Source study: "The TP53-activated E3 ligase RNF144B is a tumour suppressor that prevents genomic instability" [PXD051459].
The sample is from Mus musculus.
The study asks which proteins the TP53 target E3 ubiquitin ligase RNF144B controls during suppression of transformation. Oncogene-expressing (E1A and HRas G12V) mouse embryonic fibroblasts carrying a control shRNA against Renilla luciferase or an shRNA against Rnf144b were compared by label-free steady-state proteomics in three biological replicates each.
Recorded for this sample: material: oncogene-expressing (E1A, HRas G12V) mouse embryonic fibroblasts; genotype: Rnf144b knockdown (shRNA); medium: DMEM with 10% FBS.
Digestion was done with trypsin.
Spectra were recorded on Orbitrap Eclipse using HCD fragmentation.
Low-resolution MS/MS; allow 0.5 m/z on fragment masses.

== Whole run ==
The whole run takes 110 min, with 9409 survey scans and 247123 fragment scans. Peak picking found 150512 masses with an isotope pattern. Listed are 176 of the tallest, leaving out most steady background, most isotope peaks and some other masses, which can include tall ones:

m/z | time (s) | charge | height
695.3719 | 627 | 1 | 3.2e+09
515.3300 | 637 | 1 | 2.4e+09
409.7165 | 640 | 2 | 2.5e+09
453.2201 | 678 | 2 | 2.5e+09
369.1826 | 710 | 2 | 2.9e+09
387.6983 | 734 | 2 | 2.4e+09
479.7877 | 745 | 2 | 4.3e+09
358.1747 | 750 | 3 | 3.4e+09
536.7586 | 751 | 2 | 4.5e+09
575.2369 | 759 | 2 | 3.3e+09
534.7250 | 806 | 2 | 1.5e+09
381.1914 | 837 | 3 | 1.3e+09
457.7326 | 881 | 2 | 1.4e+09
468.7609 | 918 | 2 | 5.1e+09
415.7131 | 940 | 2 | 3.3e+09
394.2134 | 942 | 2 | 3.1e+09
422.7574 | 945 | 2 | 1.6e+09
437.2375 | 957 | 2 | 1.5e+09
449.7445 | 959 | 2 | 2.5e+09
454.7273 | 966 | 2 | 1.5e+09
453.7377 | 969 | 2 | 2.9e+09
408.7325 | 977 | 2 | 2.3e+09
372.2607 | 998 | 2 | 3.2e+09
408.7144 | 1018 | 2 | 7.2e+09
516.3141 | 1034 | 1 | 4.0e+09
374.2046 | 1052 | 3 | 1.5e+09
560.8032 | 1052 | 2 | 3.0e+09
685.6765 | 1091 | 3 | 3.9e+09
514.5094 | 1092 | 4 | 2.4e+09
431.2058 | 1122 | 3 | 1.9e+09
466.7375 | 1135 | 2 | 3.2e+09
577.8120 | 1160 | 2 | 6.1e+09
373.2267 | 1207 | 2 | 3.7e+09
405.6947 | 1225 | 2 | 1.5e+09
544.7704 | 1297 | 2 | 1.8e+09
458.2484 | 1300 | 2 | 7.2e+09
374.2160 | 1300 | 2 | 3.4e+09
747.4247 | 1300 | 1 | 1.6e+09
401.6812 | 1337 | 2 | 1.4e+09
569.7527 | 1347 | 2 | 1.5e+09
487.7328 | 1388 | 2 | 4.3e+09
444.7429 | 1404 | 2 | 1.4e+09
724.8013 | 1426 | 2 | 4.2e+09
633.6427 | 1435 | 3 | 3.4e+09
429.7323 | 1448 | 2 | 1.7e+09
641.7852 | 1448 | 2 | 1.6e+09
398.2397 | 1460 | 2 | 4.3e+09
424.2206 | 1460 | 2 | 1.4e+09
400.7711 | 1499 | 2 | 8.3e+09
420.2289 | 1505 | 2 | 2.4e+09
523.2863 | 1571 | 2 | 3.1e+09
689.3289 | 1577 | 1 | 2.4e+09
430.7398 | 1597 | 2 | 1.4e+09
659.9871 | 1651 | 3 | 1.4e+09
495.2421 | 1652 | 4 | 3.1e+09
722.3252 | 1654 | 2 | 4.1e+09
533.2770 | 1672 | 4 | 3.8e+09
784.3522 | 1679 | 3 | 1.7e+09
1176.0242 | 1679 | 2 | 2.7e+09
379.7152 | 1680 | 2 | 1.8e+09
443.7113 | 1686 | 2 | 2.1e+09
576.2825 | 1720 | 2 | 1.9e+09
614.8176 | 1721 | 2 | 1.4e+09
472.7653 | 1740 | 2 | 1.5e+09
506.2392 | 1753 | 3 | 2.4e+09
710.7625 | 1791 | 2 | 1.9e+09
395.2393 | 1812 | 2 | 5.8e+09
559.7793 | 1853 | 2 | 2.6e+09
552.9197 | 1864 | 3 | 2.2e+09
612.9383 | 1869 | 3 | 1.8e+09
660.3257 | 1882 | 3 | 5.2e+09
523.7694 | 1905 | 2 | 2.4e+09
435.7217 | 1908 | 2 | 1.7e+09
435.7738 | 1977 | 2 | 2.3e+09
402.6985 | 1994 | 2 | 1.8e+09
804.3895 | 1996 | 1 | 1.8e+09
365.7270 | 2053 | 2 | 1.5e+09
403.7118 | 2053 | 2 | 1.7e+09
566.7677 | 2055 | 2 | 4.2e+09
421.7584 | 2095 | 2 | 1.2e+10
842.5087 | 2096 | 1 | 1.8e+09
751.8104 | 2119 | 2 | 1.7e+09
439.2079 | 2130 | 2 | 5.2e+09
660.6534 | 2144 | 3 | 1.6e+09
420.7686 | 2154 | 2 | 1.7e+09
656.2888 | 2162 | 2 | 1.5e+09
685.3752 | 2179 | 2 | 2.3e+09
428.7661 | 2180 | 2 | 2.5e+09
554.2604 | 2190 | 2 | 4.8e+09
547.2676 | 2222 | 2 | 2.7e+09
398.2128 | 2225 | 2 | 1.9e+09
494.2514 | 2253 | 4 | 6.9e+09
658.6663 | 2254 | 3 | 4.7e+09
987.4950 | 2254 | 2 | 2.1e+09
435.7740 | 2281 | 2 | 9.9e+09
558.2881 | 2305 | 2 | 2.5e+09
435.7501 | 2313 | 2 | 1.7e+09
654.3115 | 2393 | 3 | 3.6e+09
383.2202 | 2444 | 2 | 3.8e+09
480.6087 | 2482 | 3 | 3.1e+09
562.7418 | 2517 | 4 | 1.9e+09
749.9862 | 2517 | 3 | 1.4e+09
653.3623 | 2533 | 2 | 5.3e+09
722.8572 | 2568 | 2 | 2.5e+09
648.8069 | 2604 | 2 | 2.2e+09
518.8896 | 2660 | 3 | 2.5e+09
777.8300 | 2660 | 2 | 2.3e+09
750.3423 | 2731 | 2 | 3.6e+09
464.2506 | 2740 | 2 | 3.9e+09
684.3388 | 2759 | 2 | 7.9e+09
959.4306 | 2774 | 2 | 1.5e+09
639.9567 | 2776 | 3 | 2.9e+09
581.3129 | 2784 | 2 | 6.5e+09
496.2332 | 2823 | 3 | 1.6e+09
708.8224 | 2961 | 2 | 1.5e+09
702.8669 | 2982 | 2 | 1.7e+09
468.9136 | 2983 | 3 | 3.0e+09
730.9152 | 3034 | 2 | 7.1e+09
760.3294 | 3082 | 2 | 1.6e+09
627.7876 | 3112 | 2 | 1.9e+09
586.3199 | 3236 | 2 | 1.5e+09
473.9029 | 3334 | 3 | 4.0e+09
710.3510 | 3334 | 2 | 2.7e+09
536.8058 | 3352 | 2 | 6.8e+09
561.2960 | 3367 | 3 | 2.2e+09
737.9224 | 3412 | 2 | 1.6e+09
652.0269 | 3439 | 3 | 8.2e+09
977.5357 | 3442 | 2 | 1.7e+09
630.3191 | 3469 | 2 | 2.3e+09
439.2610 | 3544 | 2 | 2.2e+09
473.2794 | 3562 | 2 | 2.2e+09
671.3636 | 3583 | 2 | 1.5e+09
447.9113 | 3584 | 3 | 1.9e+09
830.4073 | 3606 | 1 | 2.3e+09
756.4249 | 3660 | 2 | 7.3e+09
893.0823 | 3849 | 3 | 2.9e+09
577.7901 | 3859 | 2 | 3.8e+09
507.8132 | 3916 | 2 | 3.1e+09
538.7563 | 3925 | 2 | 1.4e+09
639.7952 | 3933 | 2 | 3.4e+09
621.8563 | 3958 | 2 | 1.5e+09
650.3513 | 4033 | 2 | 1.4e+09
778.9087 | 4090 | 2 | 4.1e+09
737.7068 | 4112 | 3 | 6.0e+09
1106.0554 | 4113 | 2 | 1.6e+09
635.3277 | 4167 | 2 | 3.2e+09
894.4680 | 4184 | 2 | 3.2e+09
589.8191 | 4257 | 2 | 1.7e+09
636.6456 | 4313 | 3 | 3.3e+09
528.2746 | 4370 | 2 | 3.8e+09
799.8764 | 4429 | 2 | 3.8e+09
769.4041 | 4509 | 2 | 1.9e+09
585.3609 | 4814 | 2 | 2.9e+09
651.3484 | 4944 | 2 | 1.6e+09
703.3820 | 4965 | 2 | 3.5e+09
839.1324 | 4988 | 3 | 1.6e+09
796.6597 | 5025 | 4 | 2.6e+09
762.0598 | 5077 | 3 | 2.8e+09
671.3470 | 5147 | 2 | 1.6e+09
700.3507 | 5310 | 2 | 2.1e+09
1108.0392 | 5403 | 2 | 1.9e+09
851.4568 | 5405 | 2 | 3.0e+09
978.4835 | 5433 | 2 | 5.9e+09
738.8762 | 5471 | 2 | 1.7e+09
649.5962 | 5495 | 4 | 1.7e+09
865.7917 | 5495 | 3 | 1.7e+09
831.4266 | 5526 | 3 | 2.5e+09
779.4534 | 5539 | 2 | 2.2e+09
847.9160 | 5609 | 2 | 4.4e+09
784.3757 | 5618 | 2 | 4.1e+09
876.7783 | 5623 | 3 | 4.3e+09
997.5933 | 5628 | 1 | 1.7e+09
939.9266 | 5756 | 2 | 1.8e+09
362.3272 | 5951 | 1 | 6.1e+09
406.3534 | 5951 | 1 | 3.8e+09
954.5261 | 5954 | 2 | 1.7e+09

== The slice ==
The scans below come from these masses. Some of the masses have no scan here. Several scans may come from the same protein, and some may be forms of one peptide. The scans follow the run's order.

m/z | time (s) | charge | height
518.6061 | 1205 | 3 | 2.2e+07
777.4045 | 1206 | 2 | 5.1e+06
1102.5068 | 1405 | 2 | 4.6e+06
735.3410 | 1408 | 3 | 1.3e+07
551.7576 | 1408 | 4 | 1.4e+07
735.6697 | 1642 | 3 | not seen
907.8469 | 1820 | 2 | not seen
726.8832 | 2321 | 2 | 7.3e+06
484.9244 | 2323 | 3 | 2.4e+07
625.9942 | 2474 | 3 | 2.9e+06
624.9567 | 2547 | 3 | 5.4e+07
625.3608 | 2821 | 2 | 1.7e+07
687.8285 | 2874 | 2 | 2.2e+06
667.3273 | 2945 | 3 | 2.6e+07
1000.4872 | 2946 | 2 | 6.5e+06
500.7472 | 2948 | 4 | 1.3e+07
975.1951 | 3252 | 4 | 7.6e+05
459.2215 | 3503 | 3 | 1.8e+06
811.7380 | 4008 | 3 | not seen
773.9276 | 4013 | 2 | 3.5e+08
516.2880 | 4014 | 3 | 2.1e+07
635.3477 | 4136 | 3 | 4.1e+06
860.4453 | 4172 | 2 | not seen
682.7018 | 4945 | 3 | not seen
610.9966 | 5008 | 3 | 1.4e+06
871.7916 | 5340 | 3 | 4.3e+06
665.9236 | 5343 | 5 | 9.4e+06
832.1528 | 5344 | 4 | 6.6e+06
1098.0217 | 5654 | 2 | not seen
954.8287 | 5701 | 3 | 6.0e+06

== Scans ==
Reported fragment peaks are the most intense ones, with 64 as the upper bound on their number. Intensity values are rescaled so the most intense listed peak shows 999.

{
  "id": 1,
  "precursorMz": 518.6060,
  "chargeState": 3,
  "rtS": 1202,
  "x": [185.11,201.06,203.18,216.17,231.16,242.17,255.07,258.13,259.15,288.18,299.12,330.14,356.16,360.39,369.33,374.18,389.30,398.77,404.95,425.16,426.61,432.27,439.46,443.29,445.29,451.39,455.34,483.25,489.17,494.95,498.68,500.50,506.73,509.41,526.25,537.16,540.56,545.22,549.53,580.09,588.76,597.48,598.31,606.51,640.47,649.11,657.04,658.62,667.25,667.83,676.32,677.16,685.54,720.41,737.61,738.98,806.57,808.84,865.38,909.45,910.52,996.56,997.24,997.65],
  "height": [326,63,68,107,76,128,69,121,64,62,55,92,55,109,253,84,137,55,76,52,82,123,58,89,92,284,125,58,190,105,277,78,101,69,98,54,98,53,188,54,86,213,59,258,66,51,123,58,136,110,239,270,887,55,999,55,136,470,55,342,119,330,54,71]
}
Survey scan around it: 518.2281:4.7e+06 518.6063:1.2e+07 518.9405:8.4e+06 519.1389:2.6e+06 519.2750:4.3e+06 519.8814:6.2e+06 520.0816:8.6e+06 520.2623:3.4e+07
Explained peaks:
* 288.18 = y2
* 389.30 = y3
* 526.25 = y4
* 640.47 = y5
* 737.61 = y6
* 369.33 = y6(2+)
* 909.45 = y8
* 455.34 = y8(2+)
* 996.56 = y9
* 498.68 = y9(2+)
* 549.53 = y10(2+)
* 606.51 = y11(2+)
* 657.04 = y12(2+)
* 685.54 = y13(2+)
* 185.11 = b2
* 242.17 = b3
* 374.18 = b8(2+)
* 509.41 = y4-NH3
* 720.41 = y6-NH3
* 597.48 = y11-H2O(2+)
* 910.52 = y8 iso1
Proposed sequence: ALGTNTSTAPNHTLR (prob. 0.99)
From: E3 SUMO-protein ligase RanBP2 (Ranbp2, Q9ERU9)

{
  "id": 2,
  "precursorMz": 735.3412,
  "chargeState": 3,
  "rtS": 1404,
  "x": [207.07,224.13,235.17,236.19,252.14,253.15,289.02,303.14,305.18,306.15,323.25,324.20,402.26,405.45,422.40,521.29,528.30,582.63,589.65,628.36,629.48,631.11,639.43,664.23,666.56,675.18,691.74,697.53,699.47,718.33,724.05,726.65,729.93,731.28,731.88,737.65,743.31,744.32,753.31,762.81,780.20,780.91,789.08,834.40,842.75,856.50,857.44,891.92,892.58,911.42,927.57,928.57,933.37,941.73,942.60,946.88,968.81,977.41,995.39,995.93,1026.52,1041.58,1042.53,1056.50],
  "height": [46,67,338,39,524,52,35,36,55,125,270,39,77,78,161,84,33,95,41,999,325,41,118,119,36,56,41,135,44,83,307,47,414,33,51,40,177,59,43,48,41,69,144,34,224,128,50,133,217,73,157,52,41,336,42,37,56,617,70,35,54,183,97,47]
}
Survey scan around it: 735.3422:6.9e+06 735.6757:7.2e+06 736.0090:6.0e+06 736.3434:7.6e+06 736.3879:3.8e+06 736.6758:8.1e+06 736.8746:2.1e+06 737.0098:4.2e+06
Explained peaks:
* 303.14 = y2
* 402.26 = y3
* 628.36 = y5
* 743.31 = y6
* 856.50 = y7
* 927.57 = y8
* 1041.58 = y9
* 842.75 = y14(2+)
* 891.92 = y15(2+)
* 941.73 = y16(2+)
* 977.41 = y17(2+)
* 697.53 = y18(3+)
* 252.14 = b2
* 323.25 = b3
* 422.40 = b4
* 1026.52 = b9
* 582.63 = b10(2+)
* 639.43 = b11(2+)
* 731.28 = b13(2+)
* 789.08 = b14(2+)
* 235.17 = b2-NH3
* 305.18 = b3-H2O
* 306.15 = b3-NH3
* 664.23 = b6-NH3
* 224.13 = a2
* 521.29 = b5 or y9(2+)
* 629.48 = y5 iso1
* 744.32 = y6 iso1
* 857.44 = y7 iso1
* 928.57 = y8 iso1
* 1042.53 = y9 iso1
Proposed sequence: NHAVVC[Carbamidomethyl]QGC[Carbamidomethyl]HNAIDPEVQR (prob. 0.99)
From: Testin (Tes, Q921W7)

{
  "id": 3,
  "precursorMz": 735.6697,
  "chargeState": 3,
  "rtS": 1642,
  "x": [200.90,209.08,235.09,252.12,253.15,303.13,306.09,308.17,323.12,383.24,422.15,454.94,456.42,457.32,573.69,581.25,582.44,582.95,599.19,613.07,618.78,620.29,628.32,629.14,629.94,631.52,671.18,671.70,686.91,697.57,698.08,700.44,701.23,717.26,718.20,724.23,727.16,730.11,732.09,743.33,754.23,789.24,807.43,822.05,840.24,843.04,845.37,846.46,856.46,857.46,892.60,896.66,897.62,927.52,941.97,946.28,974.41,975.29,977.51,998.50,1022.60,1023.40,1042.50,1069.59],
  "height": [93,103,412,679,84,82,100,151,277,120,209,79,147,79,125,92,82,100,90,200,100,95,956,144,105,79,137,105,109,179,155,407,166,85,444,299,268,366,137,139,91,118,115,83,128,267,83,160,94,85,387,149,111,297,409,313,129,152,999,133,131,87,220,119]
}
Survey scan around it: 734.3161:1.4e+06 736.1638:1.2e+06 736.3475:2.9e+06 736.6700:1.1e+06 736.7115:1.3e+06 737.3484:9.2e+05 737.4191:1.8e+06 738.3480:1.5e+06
Relative to scan 2, this peptide measures about 0.99 Da heavier. Recurring here: that scan's y2, y5, y6, y7, y8, y14(2+), y16(2+) and y17(2+).
Explained peaks:
* 303.13 = y2
* 628.32 = y5
* 743.33 = y6
* 856.46 = y7
* 927.52 = y8
* 1042.50 = y9
* 843.04 = y14(2+)
* 892.60 = y15(2+)
* 941.97 = y16(2+)
* 977.51 = y17(2+)
* 252.12 = b2
* 323.12 = b3
* 422.15 = b4
* 732.09 = b13(2+)
* 789.24 = b14(2+)
* 235.09 = b2-NH3
* 306.09 = b3-NH3
* 631.52 = b11-NH3(2+)
* 629.14 = y5 iso1
Proposed sequence: NHAVVC[Carbamidomethyl]QGC[Carbamidomethyl]HN[Deamidated]AIDPEVQR (prob. 0.90); else NHAVVC[Carbamidomethyl]Q[Deamidated]GC[Carbamidomethyl]HNAIDPEVQR (prob. 0.10)
From: Testin (Tes, Q921W7)

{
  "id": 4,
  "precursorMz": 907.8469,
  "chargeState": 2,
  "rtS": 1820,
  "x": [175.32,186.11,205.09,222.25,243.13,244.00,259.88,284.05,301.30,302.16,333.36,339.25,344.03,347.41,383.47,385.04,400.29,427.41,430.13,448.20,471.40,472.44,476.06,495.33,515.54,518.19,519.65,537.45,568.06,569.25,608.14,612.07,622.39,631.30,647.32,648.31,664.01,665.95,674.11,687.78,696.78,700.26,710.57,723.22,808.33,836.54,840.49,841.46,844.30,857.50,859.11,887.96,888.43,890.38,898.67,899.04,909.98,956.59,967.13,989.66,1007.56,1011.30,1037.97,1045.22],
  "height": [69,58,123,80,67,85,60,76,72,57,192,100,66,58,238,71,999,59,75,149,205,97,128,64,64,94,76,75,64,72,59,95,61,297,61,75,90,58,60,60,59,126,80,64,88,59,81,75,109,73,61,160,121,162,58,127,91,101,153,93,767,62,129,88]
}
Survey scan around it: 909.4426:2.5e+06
Explained peaks:
* 175.32 = y1
* 400.29 = y4
* 471.40 = y5
* 631.30 = y6
* 1007.56 = y9
* 205.09 = b2
* 333.36 = b3
* 448.20 = b4
* 608.14 = b5
* 808.33 = b7
* 888.43 = y8-H2O
* 430.13 = b4-H2O
* 899.04 = p-H2O(2+)
Proposed sequence: FGQDC[Carbamidomethyl]AETC[Carbamidomethyl]DC[Carbamidomethyl]APGAR (prob. 0.99)
From: Platelet endothelial aggregation receptor 1 (Pear1, Q8VIK5)

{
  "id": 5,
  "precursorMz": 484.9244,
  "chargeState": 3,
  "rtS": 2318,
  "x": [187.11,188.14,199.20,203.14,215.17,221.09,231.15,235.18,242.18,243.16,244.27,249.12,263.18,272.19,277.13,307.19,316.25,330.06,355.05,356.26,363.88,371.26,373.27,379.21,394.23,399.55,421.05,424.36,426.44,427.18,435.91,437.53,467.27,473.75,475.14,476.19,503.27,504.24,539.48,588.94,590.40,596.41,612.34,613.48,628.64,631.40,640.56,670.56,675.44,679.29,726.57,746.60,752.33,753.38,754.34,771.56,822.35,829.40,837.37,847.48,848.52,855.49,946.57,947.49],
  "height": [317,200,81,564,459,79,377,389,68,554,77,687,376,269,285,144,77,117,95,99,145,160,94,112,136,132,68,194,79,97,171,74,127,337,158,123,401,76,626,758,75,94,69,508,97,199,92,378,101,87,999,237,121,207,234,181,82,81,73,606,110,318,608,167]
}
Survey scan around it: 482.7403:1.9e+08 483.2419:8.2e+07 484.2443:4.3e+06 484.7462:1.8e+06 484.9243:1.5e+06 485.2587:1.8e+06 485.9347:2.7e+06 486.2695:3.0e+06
Explained peaks:
* 307.19 = y2
* 503.27 = y4
* 631.40 = y5
* 847.48 = y7
* 424.36 = y7(2+)
* 946.57 = y8
* 473.75 = y8(2+)
* 539.48 = y9(2+)
* 588.94 = y10(2+)
* 670.56 = y11(2+)
* 277.13 = b2
* 822.35 = b7
* 613.48 = y5-H2O
* 249.12 = a2
* 504.24 = y4 iso1
* 848.52 = y7 iso1
* 947.49 = y8 iso1
Proposed sequence: IYVMVTDKPVC[Carbamidomethyl]K (prob. 0.99)
From: Testin (Tes, Q921W7)

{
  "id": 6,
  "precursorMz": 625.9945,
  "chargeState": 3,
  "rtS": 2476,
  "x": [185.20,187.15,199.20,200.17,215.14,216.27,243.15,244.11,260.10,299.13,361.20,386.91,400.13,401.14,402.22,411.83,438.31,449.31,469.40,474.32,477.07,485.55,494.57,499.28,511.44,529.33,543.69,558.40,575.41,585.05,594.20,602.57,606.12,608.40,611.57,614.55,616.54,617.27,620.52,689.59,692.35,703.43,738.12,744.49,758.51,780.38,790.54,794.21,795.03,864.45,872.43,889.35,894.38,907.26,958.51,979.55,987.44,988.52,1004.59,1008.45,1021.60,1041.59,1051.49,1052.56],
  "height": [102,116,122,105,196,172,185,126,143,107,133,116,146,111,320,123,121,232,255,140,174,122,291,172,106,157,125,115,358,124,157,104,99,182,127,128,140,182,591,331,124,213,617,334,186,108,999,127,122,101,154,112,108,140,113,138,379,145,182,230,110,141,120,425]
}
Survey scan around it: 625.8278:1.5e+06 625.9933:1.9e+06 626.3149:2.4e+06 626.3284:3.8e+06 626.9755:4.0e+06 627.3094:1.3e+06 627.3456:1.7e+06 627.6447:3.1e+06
Explained peaks:
* 361.20 = y2
* 474.32 = y3
* 889.35 = y6
* 616.54 = y10(2+)
* 243.15 = b4(2+)
* 987.44 = b9
* 494.57 = b9(2+)
* 558.40 = b10(2+)
* 758.51 = b13(2+)
* 988.52 = b9 iso1
Proposed sequence: RSQLC[Carbamidomethyl]DGGLKTWLWR (prob. 0.95)
From: Rho GTPase-activating protein 40 (Arhgap40, E9Q6X9)

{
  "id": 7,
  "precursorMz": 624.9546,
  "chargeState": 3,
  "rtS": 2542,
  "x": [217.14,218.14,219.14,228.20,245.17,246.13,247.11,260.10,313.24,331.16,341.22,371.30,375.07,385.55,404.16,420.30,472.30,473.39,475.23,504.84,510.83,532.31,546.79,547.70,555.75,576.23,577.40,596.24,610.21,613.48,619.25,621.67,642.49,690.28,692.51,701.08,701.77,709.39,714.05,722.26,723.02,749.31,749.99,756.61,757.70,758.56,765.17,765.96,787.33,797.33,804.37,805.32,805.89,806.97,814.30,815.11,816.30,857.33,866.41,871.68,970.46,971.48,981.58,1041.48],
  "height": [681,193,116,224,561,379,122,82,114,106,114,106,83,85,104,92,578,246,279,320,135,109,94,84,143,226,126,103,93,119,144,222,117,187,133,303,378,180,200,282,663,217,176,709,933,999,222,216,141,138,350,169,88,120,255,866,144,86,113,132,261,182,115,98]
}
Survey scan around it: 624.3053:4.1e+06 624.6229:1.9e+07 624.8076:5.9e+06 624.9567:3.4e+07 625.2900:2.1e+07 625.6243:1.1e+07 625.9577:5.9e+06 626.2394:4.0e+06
Explained peaks:
* 375.07 = y3
* 866.41 = y7
* 981.58 = y8
* 555.75 = y9(2+)
* 621.67 = y10(2+)
* 510.83 = y12(3+)
* 815.11 = y13(2+)
* 871.68 = y14(2+)
* 245.17 = b2
* 749.99 = b12(2+)
* 217.14 = a2
* 472.30 = y4 or b4
* 692.51 = b11-H2O(2+) or y11-H2O(2+)
* 701.08 = y11(2+) or b11(2+)
* 619.25 = p-H2O(3+)
Proposed sequence: MLVQC[Carbamidomethyl]MQ[Deamidated]DQEHPSIR (prob. 0.60); else MLVQ[Deamidated]C[Carbamidomethyl]MQDQEHPSIR (prob. 0.20); else MLVQC[Carbamidomethyl]MQDQEHPSIR picked at isotope +1 (prob. 0.15)
From: Importin-5 (Ipo5, Q8BKC5)

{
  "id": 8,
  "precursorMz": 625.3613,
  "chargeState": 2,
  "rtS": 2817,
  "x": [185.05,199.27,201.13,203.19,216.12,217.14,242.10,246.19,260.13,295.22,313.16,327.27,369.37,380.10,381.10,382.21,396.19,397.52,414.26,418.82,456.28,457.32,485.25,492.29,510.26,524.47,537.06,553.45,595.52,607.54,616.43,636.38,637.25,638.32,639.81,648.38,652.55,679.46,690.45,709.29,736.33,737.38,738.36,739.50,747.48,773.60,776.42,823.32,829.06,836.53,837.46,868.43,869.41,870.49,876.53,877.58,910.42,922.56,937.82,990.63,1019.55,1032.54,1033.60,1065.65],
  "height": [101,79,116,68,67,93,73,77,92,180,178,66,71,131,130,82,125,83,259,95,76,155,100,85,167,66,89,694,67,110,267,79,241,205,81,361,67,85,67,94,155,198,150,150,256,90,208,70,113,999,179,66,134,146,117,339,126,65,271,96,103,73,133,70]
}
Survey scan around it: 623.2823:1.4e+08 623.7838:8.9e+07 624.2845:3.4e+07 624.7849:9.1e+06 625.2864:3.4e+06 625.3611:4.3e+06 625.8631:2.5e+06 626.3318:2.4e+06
Explained peaks:
* 246.19 = y2
* 456.28 = y4
* 553.45 = y5
* 652.55 = y6
* 739.50 = y7
* 836.53 = y8
* 418.82 = y8(2+)
* 1065.65 = y10
* 185.05 = b2
* 313.16 = b3
* 414.26 = b4
* 524.47 = y10-H2O(2+)
* 295.22 = b3-H2O
* 396.19 = b4-H2O
* 679.46 = b7-H2O
* 776.42 = b8-H2O
* 616.43 = p-H2O(2+)
* 837.46 = y8 iso1
Proposed sequence: PSQTPSVPPLVK (prob. 0.99)
From: Nucleoporin NDC1 (Ndc1, Q8VCB1)

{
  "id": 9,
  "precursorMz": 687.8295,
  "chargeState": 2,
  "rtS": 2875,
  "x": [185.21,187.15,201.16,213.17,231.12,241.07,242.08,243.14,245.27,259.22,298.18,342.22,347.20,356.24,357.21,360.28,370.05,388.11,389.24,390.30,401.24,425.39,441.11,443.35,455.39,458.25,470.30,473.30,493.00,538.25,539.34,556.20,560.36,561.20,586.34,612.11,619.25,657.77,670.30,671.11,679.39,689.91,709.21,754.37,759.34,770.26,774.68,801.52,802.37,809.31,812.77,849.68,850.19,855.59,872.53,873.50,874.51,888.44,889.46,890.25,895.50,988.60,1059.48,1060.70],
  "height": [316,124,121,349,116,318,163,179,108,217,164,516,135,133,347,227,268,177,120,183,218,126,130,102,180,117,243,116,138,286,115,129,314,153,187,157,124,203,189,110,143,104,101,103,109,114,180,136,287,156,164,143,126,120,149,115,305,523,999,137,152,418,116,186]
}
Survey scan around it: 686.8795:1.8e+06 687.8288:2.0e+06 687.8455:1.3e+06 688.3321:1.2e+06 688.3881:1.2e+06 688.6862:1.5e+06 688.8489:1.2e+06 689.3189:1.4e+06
Explained peaks:
* 360.28 = y4
* 473.30 = y5
* 586.34 = y6
* 1059.48 = y11
* 245.27 = b2
* 342.22 = y4-H2O
* 455.39 = y5-H2O
* 298.18 = b3-H2O
Proposed sequence: EDAGEDTALLGAGR (prob. 0.90)
From: E3 ubiquitin-protein ligase RNF149 (Rnf149, Q3U2C5)

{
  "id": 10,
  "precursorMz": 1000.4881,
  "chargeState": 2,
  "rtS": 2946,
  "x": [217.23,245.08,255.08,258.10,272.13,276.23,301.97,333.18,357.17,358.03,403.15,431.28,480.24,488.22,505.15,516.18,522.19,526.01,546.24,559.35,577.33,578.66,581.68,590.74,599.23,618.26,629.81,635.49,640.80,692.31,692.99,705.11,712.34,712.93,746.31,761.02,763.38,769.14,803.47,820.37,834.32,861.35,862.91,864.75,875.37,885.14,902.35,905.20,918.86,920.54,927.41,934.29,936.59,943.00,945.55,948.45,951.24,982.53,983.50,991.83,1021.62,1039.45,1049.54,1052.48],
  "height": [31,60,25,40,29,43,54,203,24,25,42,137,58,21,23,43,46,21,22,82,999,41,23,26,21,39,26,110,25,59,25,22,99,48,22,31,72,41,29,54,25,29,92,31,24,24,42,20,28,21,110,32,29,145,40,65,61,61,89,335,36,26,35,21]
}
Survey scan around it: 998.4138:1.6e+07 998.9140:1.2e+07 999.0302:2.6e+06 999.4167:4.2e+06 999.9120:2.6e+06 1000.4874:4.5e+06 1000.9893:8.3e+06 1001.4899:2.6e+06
Explained peaks:
* 276.23 = y2
* 333.18 = y3
* 480.24 = y4
* 577.33 = y5
* 692.31 = y6
* 1052.48 = y9
* 943.00 = y16(2+)
* 272.13 = b2
* 522.19 = b4
* 635.49 = b5
* 763.38 = b6
* 948.45 = b8
* 1049.54 = b9
* 712.34 = b12(2+)
* 862.91 = b15(2+)
* 927.41 = b16(2+)
* 258.10 = y2-H2O
* 559.35 = y5-H2O
* 255.08 = b2-NH3
* 505.15 = b4-NH3
* 618.26 = b5-NH3
* 746.31 = b6-NH3
* 357.17 = a3
* 920.54 = a8
* 991.83 = p-H2O(2+)
Proposed sequence: DRLHLQGQTMQDPFGEK (prob. 0.99)
From: Ubiquitin-conjugating enzyme E2 Z (Ube2z, Q3UE37)

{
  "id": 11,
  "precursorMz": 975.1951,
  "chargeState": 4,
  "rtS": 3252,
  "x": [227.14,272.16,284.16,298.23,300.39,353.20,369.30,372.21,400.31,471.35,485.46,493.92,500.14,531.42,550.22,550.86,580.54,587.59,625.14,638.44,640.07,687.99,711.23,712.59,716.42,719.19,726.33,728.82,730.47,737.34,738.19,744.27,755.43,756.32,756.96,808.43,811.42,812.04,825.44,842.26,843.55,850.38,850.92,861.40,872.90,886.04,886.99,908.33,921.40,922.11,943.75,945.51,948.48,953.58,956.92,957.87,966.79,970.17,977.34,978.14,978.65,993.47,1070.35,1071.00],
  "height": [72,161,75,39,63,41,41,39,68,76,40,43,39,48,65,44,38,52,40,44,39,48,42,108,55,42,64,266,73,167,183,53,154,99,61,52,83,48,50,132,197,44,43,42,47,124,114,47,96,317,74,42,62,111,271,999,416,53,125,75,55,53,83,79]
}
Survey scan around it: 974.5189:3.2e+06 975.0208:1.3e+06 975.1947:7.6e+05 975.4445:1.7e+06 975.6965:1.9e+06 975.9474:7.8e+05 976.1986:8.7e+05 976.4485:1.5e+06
Explained peaks:
* 272.16 = y2
* 400.31 = y3
* 755.43 = y6
* 842.26 = y7
* 993.47 = y18(2+)
* 921.40 = b18(2+)
* 956.92 = b19(2+)
* 1070.35 = b21(2+)
* 738.19 = y6-NH3
* 737.34 = b14(2+) or y6-H2O
* 886.04 = b17(2+) or b26(3+)
Proposed sequence: GRAELVC[Carbamidomethyl]LSGPHPVPEAAAPEGSC[Carbamidomethyl]PDSGPC[Carbamidomethyl]SPEEQPR (prob. 0.90)
From: Esterase OVCA2 (Ovca2, Q9D7E3)

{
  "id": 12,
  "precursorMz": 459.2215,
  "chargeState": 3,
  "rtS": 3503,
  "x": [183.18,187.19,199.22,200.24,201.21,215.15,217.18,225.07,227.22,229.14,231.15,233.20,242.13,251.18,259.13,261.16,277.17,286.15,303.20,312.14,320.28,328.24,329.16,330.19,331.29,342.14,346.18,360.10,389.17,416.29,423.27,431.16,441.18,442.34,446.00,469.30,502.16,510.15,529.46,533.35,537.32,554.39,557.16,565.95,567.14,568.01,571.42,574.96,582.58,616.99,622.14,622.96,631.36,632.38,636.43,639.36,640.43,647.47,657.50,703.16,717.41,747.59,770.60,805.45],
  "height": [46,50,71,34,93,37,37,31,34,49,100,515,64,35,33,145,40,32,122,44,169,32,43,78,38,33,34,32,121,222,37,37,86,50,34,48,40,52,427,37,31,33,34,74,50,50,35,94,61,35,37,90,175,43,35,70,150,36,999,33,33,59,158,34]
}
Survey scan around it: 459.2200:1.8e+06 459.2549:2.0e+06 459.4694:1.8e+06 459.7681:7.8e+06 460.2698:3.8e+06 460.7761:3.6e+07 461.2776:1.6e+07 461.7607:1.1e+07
Explained peaks:
* 303.20 = y3
* 657.50 = y7
* 502.16 = b5
* 640.43 = y7-NH3
Proposed sequence: EDAGEDTALLGAGR picked at isotope +1 (prob. 0.50)
From: E3 ubiquitin-protein ligase RNF149 (Rnf149, Q3U2C5), if the peptide is right

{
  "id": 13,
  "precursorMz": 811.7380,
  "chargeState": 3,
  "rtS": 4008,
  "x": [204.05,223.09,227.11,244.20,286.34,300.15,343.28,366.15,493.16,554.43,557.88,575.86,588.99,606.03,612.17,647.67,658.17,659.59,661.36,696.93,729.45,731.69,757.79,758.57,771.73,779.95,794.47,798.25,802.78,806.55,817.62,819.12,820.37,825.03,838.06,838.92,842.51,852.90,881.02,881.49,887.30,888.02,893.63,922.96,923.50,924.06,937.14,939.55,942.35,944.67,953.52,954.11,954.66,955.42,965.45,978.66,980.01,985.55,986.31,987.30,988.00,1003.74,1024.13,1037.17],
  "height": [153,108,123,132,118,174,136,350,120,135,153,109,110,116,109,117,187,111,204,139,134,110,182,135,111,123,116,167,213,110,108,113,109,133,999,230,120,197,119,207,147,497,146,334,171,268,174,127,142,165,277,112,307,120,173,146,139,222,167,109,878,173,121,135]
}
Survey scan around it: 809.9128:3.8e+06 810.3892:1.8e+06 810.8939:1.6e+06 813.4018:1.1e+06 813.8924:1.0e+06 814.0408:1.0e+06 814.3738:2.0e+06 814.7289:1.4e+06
Explained peaks:
* 343.28 = y3
* 893.63 = y8
* 729.45 = y13(2+)
* 838.06 = y15(2+)
* 922.96 = y17(2+)
* 806.55 = b15(2+)
* 1037.17 = y19(2+) or b19-H2O(2+)
Proposed sequence: WSSVEAVC[Carbamidomethyl]GYGSQEALPLRPAR (prob. 0.99)
From: TAF6-like RNA polymerase II p300/CBP-associated factor-associated factor 65 kDa subunit 6L (Taf6l, Q8R2K4)

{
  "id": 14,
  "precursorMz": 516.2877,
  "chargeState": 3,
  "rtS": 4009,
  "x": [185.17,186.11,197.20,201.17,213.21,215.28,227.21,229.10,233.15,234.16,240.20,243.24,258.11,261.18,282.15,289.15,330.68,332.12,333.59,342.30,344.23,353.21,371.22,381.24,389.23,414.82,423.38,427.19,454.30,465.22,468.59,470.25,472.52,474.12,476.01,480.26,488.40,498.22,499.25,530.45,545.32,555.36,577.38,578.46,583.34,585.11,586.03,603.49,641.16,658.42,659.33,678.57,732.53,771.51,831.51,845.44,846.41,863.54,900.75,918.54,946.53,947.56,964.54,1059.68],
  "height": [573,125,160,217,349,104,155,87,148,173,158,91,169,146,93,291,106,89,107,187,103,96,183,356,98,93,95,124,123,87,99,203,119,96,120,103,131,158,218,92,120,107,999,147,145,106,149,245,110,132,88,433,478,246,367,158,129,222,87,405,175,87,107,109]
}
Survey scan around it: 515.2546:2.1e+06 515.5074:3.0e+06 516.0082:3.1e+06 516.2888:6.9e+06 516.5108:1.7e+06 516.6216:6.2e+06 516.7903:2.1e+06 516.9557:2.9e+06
Explained peaks:
* 234.16 = y2
* 381.24 = y3
* 480.26 = y4
* 577.38 = y5
* 678.57 = y6
* 863.54 = y8
* 964.54 = y9
* 603.49 = y11(2+)
* 213.21 = b2
* 342.30 = b3
* 470.25 = b4
* 583.34 = b5
* 371.22 = b7(2+)
* 185.17 = a2
* 555.36 = a5
* 578.46 = y5 iso1
Proposed sequence: VLEQLTGQTPVFSK (prob. 0.99)
From: Large ribosomal subunit protein uL5 (Rpl11, Q9CXW4)

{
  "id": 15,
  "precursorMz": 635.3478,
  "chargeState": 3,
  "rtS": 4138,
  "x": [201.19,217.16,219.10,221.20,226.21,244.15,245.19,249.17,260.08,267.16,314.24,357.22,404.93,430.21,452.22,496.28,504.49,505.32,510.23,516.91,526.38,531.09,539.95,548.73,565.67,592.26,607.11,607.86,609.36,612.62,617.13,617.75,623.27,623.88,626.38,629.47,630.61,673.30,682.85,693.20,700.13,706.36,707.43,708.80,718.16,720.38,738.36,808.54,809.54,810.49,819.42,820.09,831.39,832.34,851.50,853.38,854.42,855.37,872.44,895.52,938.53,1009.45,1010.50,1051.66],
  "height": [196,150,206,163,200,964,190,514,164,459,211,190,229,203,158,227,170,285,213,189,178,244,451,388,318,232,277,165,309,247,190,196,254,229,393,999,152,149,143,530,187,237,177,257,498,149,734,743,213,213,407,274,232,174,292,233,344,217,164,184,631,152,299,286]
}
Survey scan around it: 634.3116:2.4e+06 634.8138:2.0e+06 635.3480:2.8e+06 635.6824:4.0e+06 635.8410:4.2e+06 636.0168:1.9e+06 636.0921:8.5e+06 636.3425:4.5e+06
Explained peaks:
* 244.15 = y2
* 357.22 = y3
* 612.62 = y6
* 808.54 = y8
* 404.93 = y8(2+)
* 895.52 = y9
* 738.36 = y14(2+)
* 819.42 = y15(2+)
* 267.16 = b2
* 430.21 = b3
* 531.09 = b4
* 872.44 = b7
* 1009.45 = b8
* 505.32 = b8(2+)
* 548.73 = b9(2+)
* 718.16 = b13(2+)
* 226.21 = y2-H2O
* 249.17 = b2-H2O
* 626.38 = b5-H2O
* 854.42 = b7-H2O
* 496.28 = b8-H2O(2+)
* 539.95 = b9-H2O(2+)
* 516.91 = y10(2+) or b14(3+)
* 629.47 = p-H2O(3+)
* 809.54 = y8 iso1
* 855.37 = b7-H2O iso1
Proposed sequence: EHYTLIDHSPVAAILPK (prob. 0.99)
From: Ectonucleotide pyrophosphatase/phosphodiesterase family member 5 (Enpp5, Q9EQG7)

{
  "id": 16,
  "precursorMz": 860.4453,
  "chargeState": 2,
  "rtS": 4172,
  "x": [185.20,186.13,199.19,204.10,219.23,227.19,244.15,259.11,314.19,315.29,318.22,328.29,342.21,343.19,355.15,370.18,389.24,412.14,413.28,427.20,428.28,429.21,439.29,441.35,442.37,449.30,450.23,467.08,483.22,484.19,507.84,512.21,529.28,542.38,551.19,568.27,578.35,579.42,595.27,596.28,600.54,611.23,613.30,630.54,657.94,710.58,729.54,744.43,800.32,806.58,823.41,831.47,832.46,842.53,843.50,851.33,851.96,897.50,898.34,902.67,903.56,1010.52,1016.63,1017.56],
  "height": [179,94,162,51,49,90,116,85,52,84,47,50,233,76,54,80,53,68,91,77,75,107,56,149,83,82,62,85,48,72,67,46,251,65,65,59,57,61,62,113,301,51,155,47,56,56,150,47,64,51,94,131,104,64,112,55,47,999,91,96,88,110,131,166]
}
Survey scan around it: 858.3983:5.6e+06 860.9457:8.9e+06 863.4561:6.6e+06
Explained peaks:
* 529.28 = y4
* 600.54 = y5
* 800.32 = y7
* 897.50 = y8
* 449.30 = y8(2+)
* 1010.52 = y9
* 185.20 = b2
* 370.18 = b4
* 484.19 = b5
* 613.30 = b6
* 823.41 = b8
* 512.21 = y4-NH3
* 595.27 = b6-H2O
* 596.28 = b6-NH3
* 342.21 = a4
* 898.34 = y8 iso1
Proposed sequence: ALGQNEPLPAEAPWAR (prob. 0.99)
From: Rho guanine nucleotide exchange factor 2 (Arhgef2, Q60875)

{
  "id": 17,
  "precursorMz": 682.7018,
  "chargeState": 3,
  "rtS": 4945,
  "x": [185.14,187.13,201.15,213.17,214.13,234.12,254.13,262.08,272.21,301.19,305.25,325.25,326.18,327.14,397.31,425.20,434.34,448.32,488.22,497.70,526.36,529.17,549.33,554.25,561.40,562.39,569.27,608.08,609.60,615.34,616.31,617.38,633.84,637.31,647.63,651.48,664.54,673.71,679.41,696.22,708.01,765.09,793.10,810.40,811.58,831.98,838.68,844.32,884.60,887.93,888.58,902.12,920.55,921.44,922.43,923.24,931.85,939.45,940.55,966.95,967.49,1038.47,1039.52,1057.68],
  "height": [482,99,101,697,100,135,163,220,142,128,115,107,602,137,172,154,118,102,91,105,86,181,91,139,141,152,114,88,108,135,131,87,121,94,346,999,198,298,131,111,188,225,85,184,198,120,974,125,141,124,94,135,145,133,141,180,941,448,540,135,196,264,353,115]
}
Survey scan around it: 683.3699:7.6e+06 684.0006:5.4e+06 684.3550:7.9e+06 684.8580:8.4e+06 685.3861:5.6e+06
Explained peaks:
* 679.41 = y5
* 920.55 = y7
* 1057.68 = y8
* 529.17 = y8(2+)
* 651.48 = y10(2+)
* 708.01 = y11(2+)
* 765.09 = y12(2+)
* 838.68 = y13(2+)
* 887.93 = y14(2+)
* 931.85 = y15(2+)
* 967.49 = y16(2+)
* 185.14 = b2
* 272.21 = b3
* 254.13 = b3-H2O
Proposed sequence: LASVFNIPFHQINQVYR (prob. 0.99)
From: Upstream-binding protein 1 (Ubp1, Q811S7)

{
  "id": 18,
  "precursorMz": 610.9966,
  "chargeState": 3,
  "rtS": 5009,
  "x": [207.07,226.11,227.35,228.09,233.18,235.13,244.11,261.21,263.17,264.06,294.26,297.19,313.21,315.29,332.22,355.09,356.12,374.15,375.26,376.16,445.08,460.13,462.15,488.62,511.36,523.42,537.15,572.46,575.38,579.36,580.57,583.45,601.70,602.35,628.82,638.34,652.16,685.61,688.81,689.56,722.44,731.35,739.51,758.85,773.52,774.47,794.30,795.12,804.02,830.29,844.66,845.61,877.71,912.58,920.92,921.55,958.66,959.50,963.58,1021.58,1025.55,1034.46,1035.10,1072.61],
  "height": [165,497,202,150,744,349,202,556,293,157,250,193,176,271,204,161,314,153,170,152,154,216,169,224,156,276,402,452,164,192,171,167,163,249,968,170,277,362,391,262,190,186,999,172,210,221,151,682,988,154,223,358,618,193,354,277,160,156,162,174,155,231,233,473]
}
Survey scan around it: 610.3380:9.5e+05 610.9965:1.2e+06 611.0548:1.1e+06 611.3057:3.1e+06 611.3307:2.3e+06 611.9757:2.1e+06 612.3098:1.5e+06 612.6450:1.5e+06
Explained peaks:
* 294.26 = y2
* 958.66 = y8
* 1072.61 = y9
* 537.15 = y9(2+)
* 572.46 = y10(2+)
* 628.82 = y11(2+)
* 685.61 = y12(2+)
* 758.85 = y13(2+)
* 830.29 = y15(2+)
* 244.11 = b3
* 315.29 = b4
* 462.15 = b5
* 575.38 = b6
* 297.19 = b4-H2O
Proposed sequence: ATAAFILANEHN[Deamidated]VALFK (prob. 0.65); else ATAAFILAN[Deamidated]EHNVALFK (prob. 0.25)
From: Importin-5 (Ipo5, Q8BKC5)

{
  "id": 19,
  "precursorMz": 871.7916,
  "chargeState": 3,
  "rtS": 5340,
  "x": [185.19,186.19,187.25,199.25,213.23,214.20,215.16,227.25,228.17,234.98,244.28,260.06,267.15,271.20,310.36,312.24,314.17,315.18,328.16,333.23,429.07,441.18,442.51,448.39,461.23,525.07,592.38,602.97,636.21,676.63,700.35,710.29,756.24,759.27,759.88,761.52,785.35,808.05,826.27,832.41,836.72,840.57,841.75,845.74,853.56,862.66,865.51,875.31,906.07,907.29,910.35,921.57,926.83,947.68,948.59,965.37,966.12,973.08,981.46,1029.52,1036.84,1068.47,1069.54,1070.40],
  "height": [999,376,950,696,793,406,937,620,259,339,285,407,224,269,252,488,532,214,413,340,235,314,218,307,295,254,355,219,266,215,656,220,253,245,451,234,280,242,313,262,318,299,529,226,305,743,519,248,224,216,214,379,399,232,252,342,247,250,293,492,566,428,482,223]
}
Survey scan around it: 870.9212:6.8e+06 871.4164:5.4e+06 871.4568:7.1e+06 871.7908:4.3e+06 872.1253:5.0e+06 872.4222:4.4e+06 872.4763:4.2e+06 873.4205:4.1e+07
Explained peaks: none
Proposed sequence: no peptide assigned

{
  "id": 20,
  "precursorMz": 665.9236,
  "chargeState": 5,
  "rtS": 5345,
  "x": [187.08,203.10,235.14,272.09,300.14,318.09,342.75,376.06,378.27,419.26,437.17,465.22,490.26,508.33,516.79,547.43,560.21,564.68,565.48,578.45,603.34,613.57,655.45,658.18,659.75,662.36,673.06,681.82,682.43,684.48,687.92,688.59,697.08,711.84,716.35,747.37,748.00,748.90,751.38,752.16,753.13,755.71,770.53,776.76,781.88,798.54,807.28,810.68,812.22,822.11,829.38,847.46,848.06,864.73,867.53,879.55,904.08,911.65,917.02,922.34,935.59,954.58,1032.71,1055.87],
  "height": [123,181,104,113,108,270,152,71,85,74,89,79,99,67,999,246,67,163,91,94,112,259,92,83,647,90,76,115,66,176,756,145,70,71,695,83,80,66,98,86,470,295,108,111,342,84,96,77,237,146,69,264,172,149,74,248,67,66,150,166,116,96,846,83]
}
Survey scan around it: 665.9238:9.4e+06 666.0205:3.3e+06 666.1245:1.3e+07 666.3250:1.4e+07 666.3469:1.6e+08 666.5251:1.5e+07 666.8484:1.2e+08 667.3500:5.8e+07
Explained peaks:
* 490.26 = y4
* 547.43 = y5
* 684.48 = y6
* 342.75 = y6(2+)
* 755.71 = y7
* 378.27 = y7(2+)
* 508.33 = y9(2+)
* 613.57 = y11(2+)
* 812.22 = y14(2+)
* 847.46 = y15(2+)
* 904.08 = y16(2+)
* 603.34 = y16(3+)
* 776.76 = y21(3+)
* 203.10 = b2
* 318.09 = b3
* 465.22 = b4
* 578.45 = b5
* 300.14 = b3-H2O
* 560.21 = b5-H2O
* 917.02 = b17(2+) or y25(3+)
Proposed sequence: SDDFLLGNHGYDNALAEMHPIFLAHGPAFR (prob. 0.99)
From: Ectonucleotide pyrophosphatase/phosphodiesterase family member 5 (Enpp5, Q9EQG7)

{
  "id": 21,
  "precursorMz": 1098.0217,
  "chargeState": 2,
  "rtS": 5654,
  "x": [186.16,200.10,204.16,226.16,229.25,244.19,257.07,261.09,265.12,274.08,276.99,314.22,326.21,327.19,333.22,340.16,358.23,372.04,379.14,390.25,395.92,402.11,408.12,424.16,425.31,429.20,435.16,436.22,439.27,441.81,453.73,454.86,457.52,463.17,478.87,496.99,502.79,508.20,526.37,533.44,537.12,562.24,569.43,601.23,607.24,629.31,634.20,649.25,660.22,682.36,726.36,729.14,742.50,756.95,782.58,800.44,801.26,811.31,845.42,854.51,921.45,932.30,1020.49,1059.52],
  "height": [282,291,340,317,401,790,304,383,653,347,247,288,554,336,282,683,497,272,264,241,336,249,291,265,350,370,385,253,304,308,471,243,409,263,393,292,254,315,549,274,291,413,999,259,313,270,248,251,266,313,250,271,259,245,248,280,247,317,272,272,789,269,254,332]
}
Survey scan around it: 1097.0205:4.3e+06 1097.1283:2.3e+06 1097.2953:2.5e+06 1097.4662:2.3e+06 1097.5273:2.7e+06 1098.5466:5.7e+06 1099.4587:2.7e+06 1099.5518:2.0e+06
Explained peaks:
* 261.09 = y2
* 660.22 = y6
* 186.16 = b2
* 257.07 = b3
* 358.23 = b4
* 429.20 = b5
* 845.42 = b8
* 340.16 = b4-H2O
* 229.25 = a3
Proposed sequence: NAATAKKC[Carbamidomethyl]VSC[Carbamidomethyl]QNTNPTSNK picked at isotope +1 (prob. 0.60)
From: E3 SUMO-protein ligase RanBP2 (Ranbp2, Q9ERU9), if the peptide is right

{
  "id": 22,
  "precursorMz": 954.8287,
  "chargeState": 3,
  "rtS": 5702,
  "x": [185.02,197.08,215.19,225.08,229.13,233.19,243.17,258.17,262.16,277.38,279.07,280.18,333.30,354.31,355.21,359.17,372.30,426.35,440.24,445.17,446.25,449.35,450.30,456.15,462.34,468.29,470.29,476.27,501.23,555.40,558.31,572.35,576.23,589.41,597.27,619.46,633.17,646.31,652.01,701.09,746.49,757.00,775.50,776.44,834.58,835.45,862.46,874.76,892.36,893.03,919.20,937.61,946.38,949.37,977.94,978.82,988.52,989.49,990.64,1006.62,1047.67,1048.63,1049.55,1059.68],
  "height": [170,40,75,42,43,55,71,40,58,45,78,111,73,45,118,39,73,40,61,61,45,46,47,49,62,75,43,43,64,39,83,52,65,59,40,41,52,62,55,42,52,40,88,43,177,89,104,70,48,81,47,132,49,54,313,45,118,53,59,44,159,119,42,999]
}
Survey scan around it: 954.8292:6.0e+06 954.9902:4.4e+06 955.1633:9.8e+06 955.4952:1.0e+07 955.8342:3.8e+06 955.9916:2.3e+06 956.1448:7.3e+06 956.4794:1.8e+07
Explained peaks:
* 333.30 = y3
* 834.58 = y8
* 990.64 = y9
* 1047.67 = y10
* 977.94 = y18(2+)
* 862.46 = y24(3+)
* 746.49 = b7
* 558.31 = b5-H2O
* 835.45 = y8 iso1
* 1048.63 = y10 iso1
Proposed sequence: YDPSIGIYGLDFYVVLGRPGFSIADK (prob. 0.99)
From: Large ribosomal subunit protein uL5 (Rpl11, Q9CXW4)

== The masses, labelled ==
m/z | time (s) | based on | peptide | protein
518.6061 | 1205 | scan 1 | ALGTNTSTAPNHTLR | Ranbp2
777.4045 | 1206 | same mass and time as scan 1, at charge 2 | ALGTNTSTAPNHTLR | Ranbp2
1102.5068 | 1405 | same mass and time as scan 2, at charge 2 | NHAVVC[Carbamidomethyl]QGC[Carbamidomethyl]HNAIDPEVQR | Tes
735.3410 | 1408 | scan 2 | NHAVVC[Carbamidomethyl]QGC[Carbamidomethyl]HNAIDPEVQR | Tes
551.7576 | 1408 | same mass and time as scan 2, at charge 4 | NHAVVC[Carbamidomethyl]QGC[Carbamidomethyl]HNAIDPEVQR | Tes
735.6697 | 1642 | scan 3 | NHAVVC[Carbamidomethyl]QGC[Carbamidomethyl]HN[Deamidated]AIDPEVQR (site uncertain) | Tes
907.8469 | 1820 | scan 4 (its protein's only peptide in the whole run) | FGQDC[Carbamidomethyl]AETC[Carbamidomethyl]DC[Carbamidomethyl]APGAR | Pear1 (rests on one peptide)
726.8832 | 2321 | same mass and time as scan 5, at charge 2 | IYVMVTDKPVC[Carbamidomethyl]K | Tes
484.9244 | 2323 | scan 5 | IYVMVTDKPVC[Carbamidomethyl]K | Tes
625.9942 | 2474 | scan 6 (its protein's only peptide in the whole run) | RSQLC[Carbamidomethyl]DGGLKTWLWR | Arhgap40 (rests on one peptide)
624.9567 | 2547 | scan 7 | MLVQC[Carbamidomethyl]MQ[Deamidated]DQEHPSIR (modification uncertain) | Ipo5
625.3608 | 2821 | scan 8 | PSQTPSVPPLVK | Ndc1
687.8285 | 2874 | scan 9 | EDAGEDTALLGAGR | Rnf149
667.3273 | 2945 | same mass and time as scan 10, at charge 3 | DRLHLQGQTMQDPFGEK | Ube2z
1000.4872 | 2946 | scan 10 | DRLHLQGQTMQDPFGEK | Ube2z
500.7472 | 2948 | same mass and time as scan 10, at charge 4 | DRLHLQGQTMQDPFGEK | Ube2z
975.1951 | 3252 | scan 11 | GRAELVC[Carbamidomethyl]LSGPHPVPEAAAPEGSC[Carbamidomethyl]PDSGPC[Carbamidomethyl]SPEEQPR | Ovca2
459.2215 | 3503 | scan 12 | EDAGEDTALLGAGR picked at isotope +1 (only a guess) | Rnf149, if the peptide is right
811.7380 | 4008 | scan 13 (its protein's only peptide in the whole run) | WSSVEAVC[Carbamidomethyl]GYGSQEALPLRPAR | Taf6l (rests on one peptide)
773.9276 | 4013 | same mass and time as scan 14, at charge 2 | VLEQLTGQTPVFSK | Rpl11
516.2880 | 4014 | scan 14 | VLEQLTGQTPVFSK | Rpl11
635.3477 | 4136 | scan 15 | EHYTLIDHSPVAAILPK | Enpp5
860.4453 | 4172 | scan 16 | ALGQNEPLPAEAPWAR | Arhgef2
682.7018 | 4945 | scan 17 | LASVFNIPFHQINQVYR | Ubp1
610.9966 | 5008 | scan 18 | ATAAFILANEHN[Deamidated]VALFK (site uncertain) | Ipo5
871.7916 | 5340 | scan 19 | unassigned | -
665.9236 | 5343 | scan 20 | SDDFLLGNHGYDNALAEMHPIFLAHGPAFR | Enpp5
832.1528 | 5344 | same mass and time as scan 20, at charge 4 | SDDFLLGNHGYDNALAEMHPIFLAHGPAFR | Enpp5
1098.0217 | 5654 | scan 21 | NAATAKKC[Carbamidomethyl]VSC[Carbamidomethyl]QNTNPTSNK picked at isotope +1 (uncertain) | Ranbp2, if the peptide is right
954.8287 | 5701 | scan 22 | YDPSIGIYGLDFYVVLGRPGFSIADK | Rpl11

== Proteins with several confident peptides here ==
- Scans 2, 3 and 5: 2 peptides of Testin (Tes, Q921W7). These scans cover residues 337-348 and 354-372 of its 419 residues.
- Scans 7 and 18: 2 peptides of Importin-5 (Ipo5, Q8BKC5). These scans cover residues 176-190 and 196-212 of its 1097 residues.
- Scans 14 and 22: 2 peptides of Large ribosomal subunit protein uL5 (Rpl11, Q9CXW4). These scans cover residues 39-52 and 119-144 of its 178 residues.
- Scans 15 and 20: 2 peptides of Ectonucleotide pyrophosphatase/phosphodiesterase family member 5 (Enpp5, Q9EQG7). These scans cover residues 259-275 and 331-360 of its 477 residues.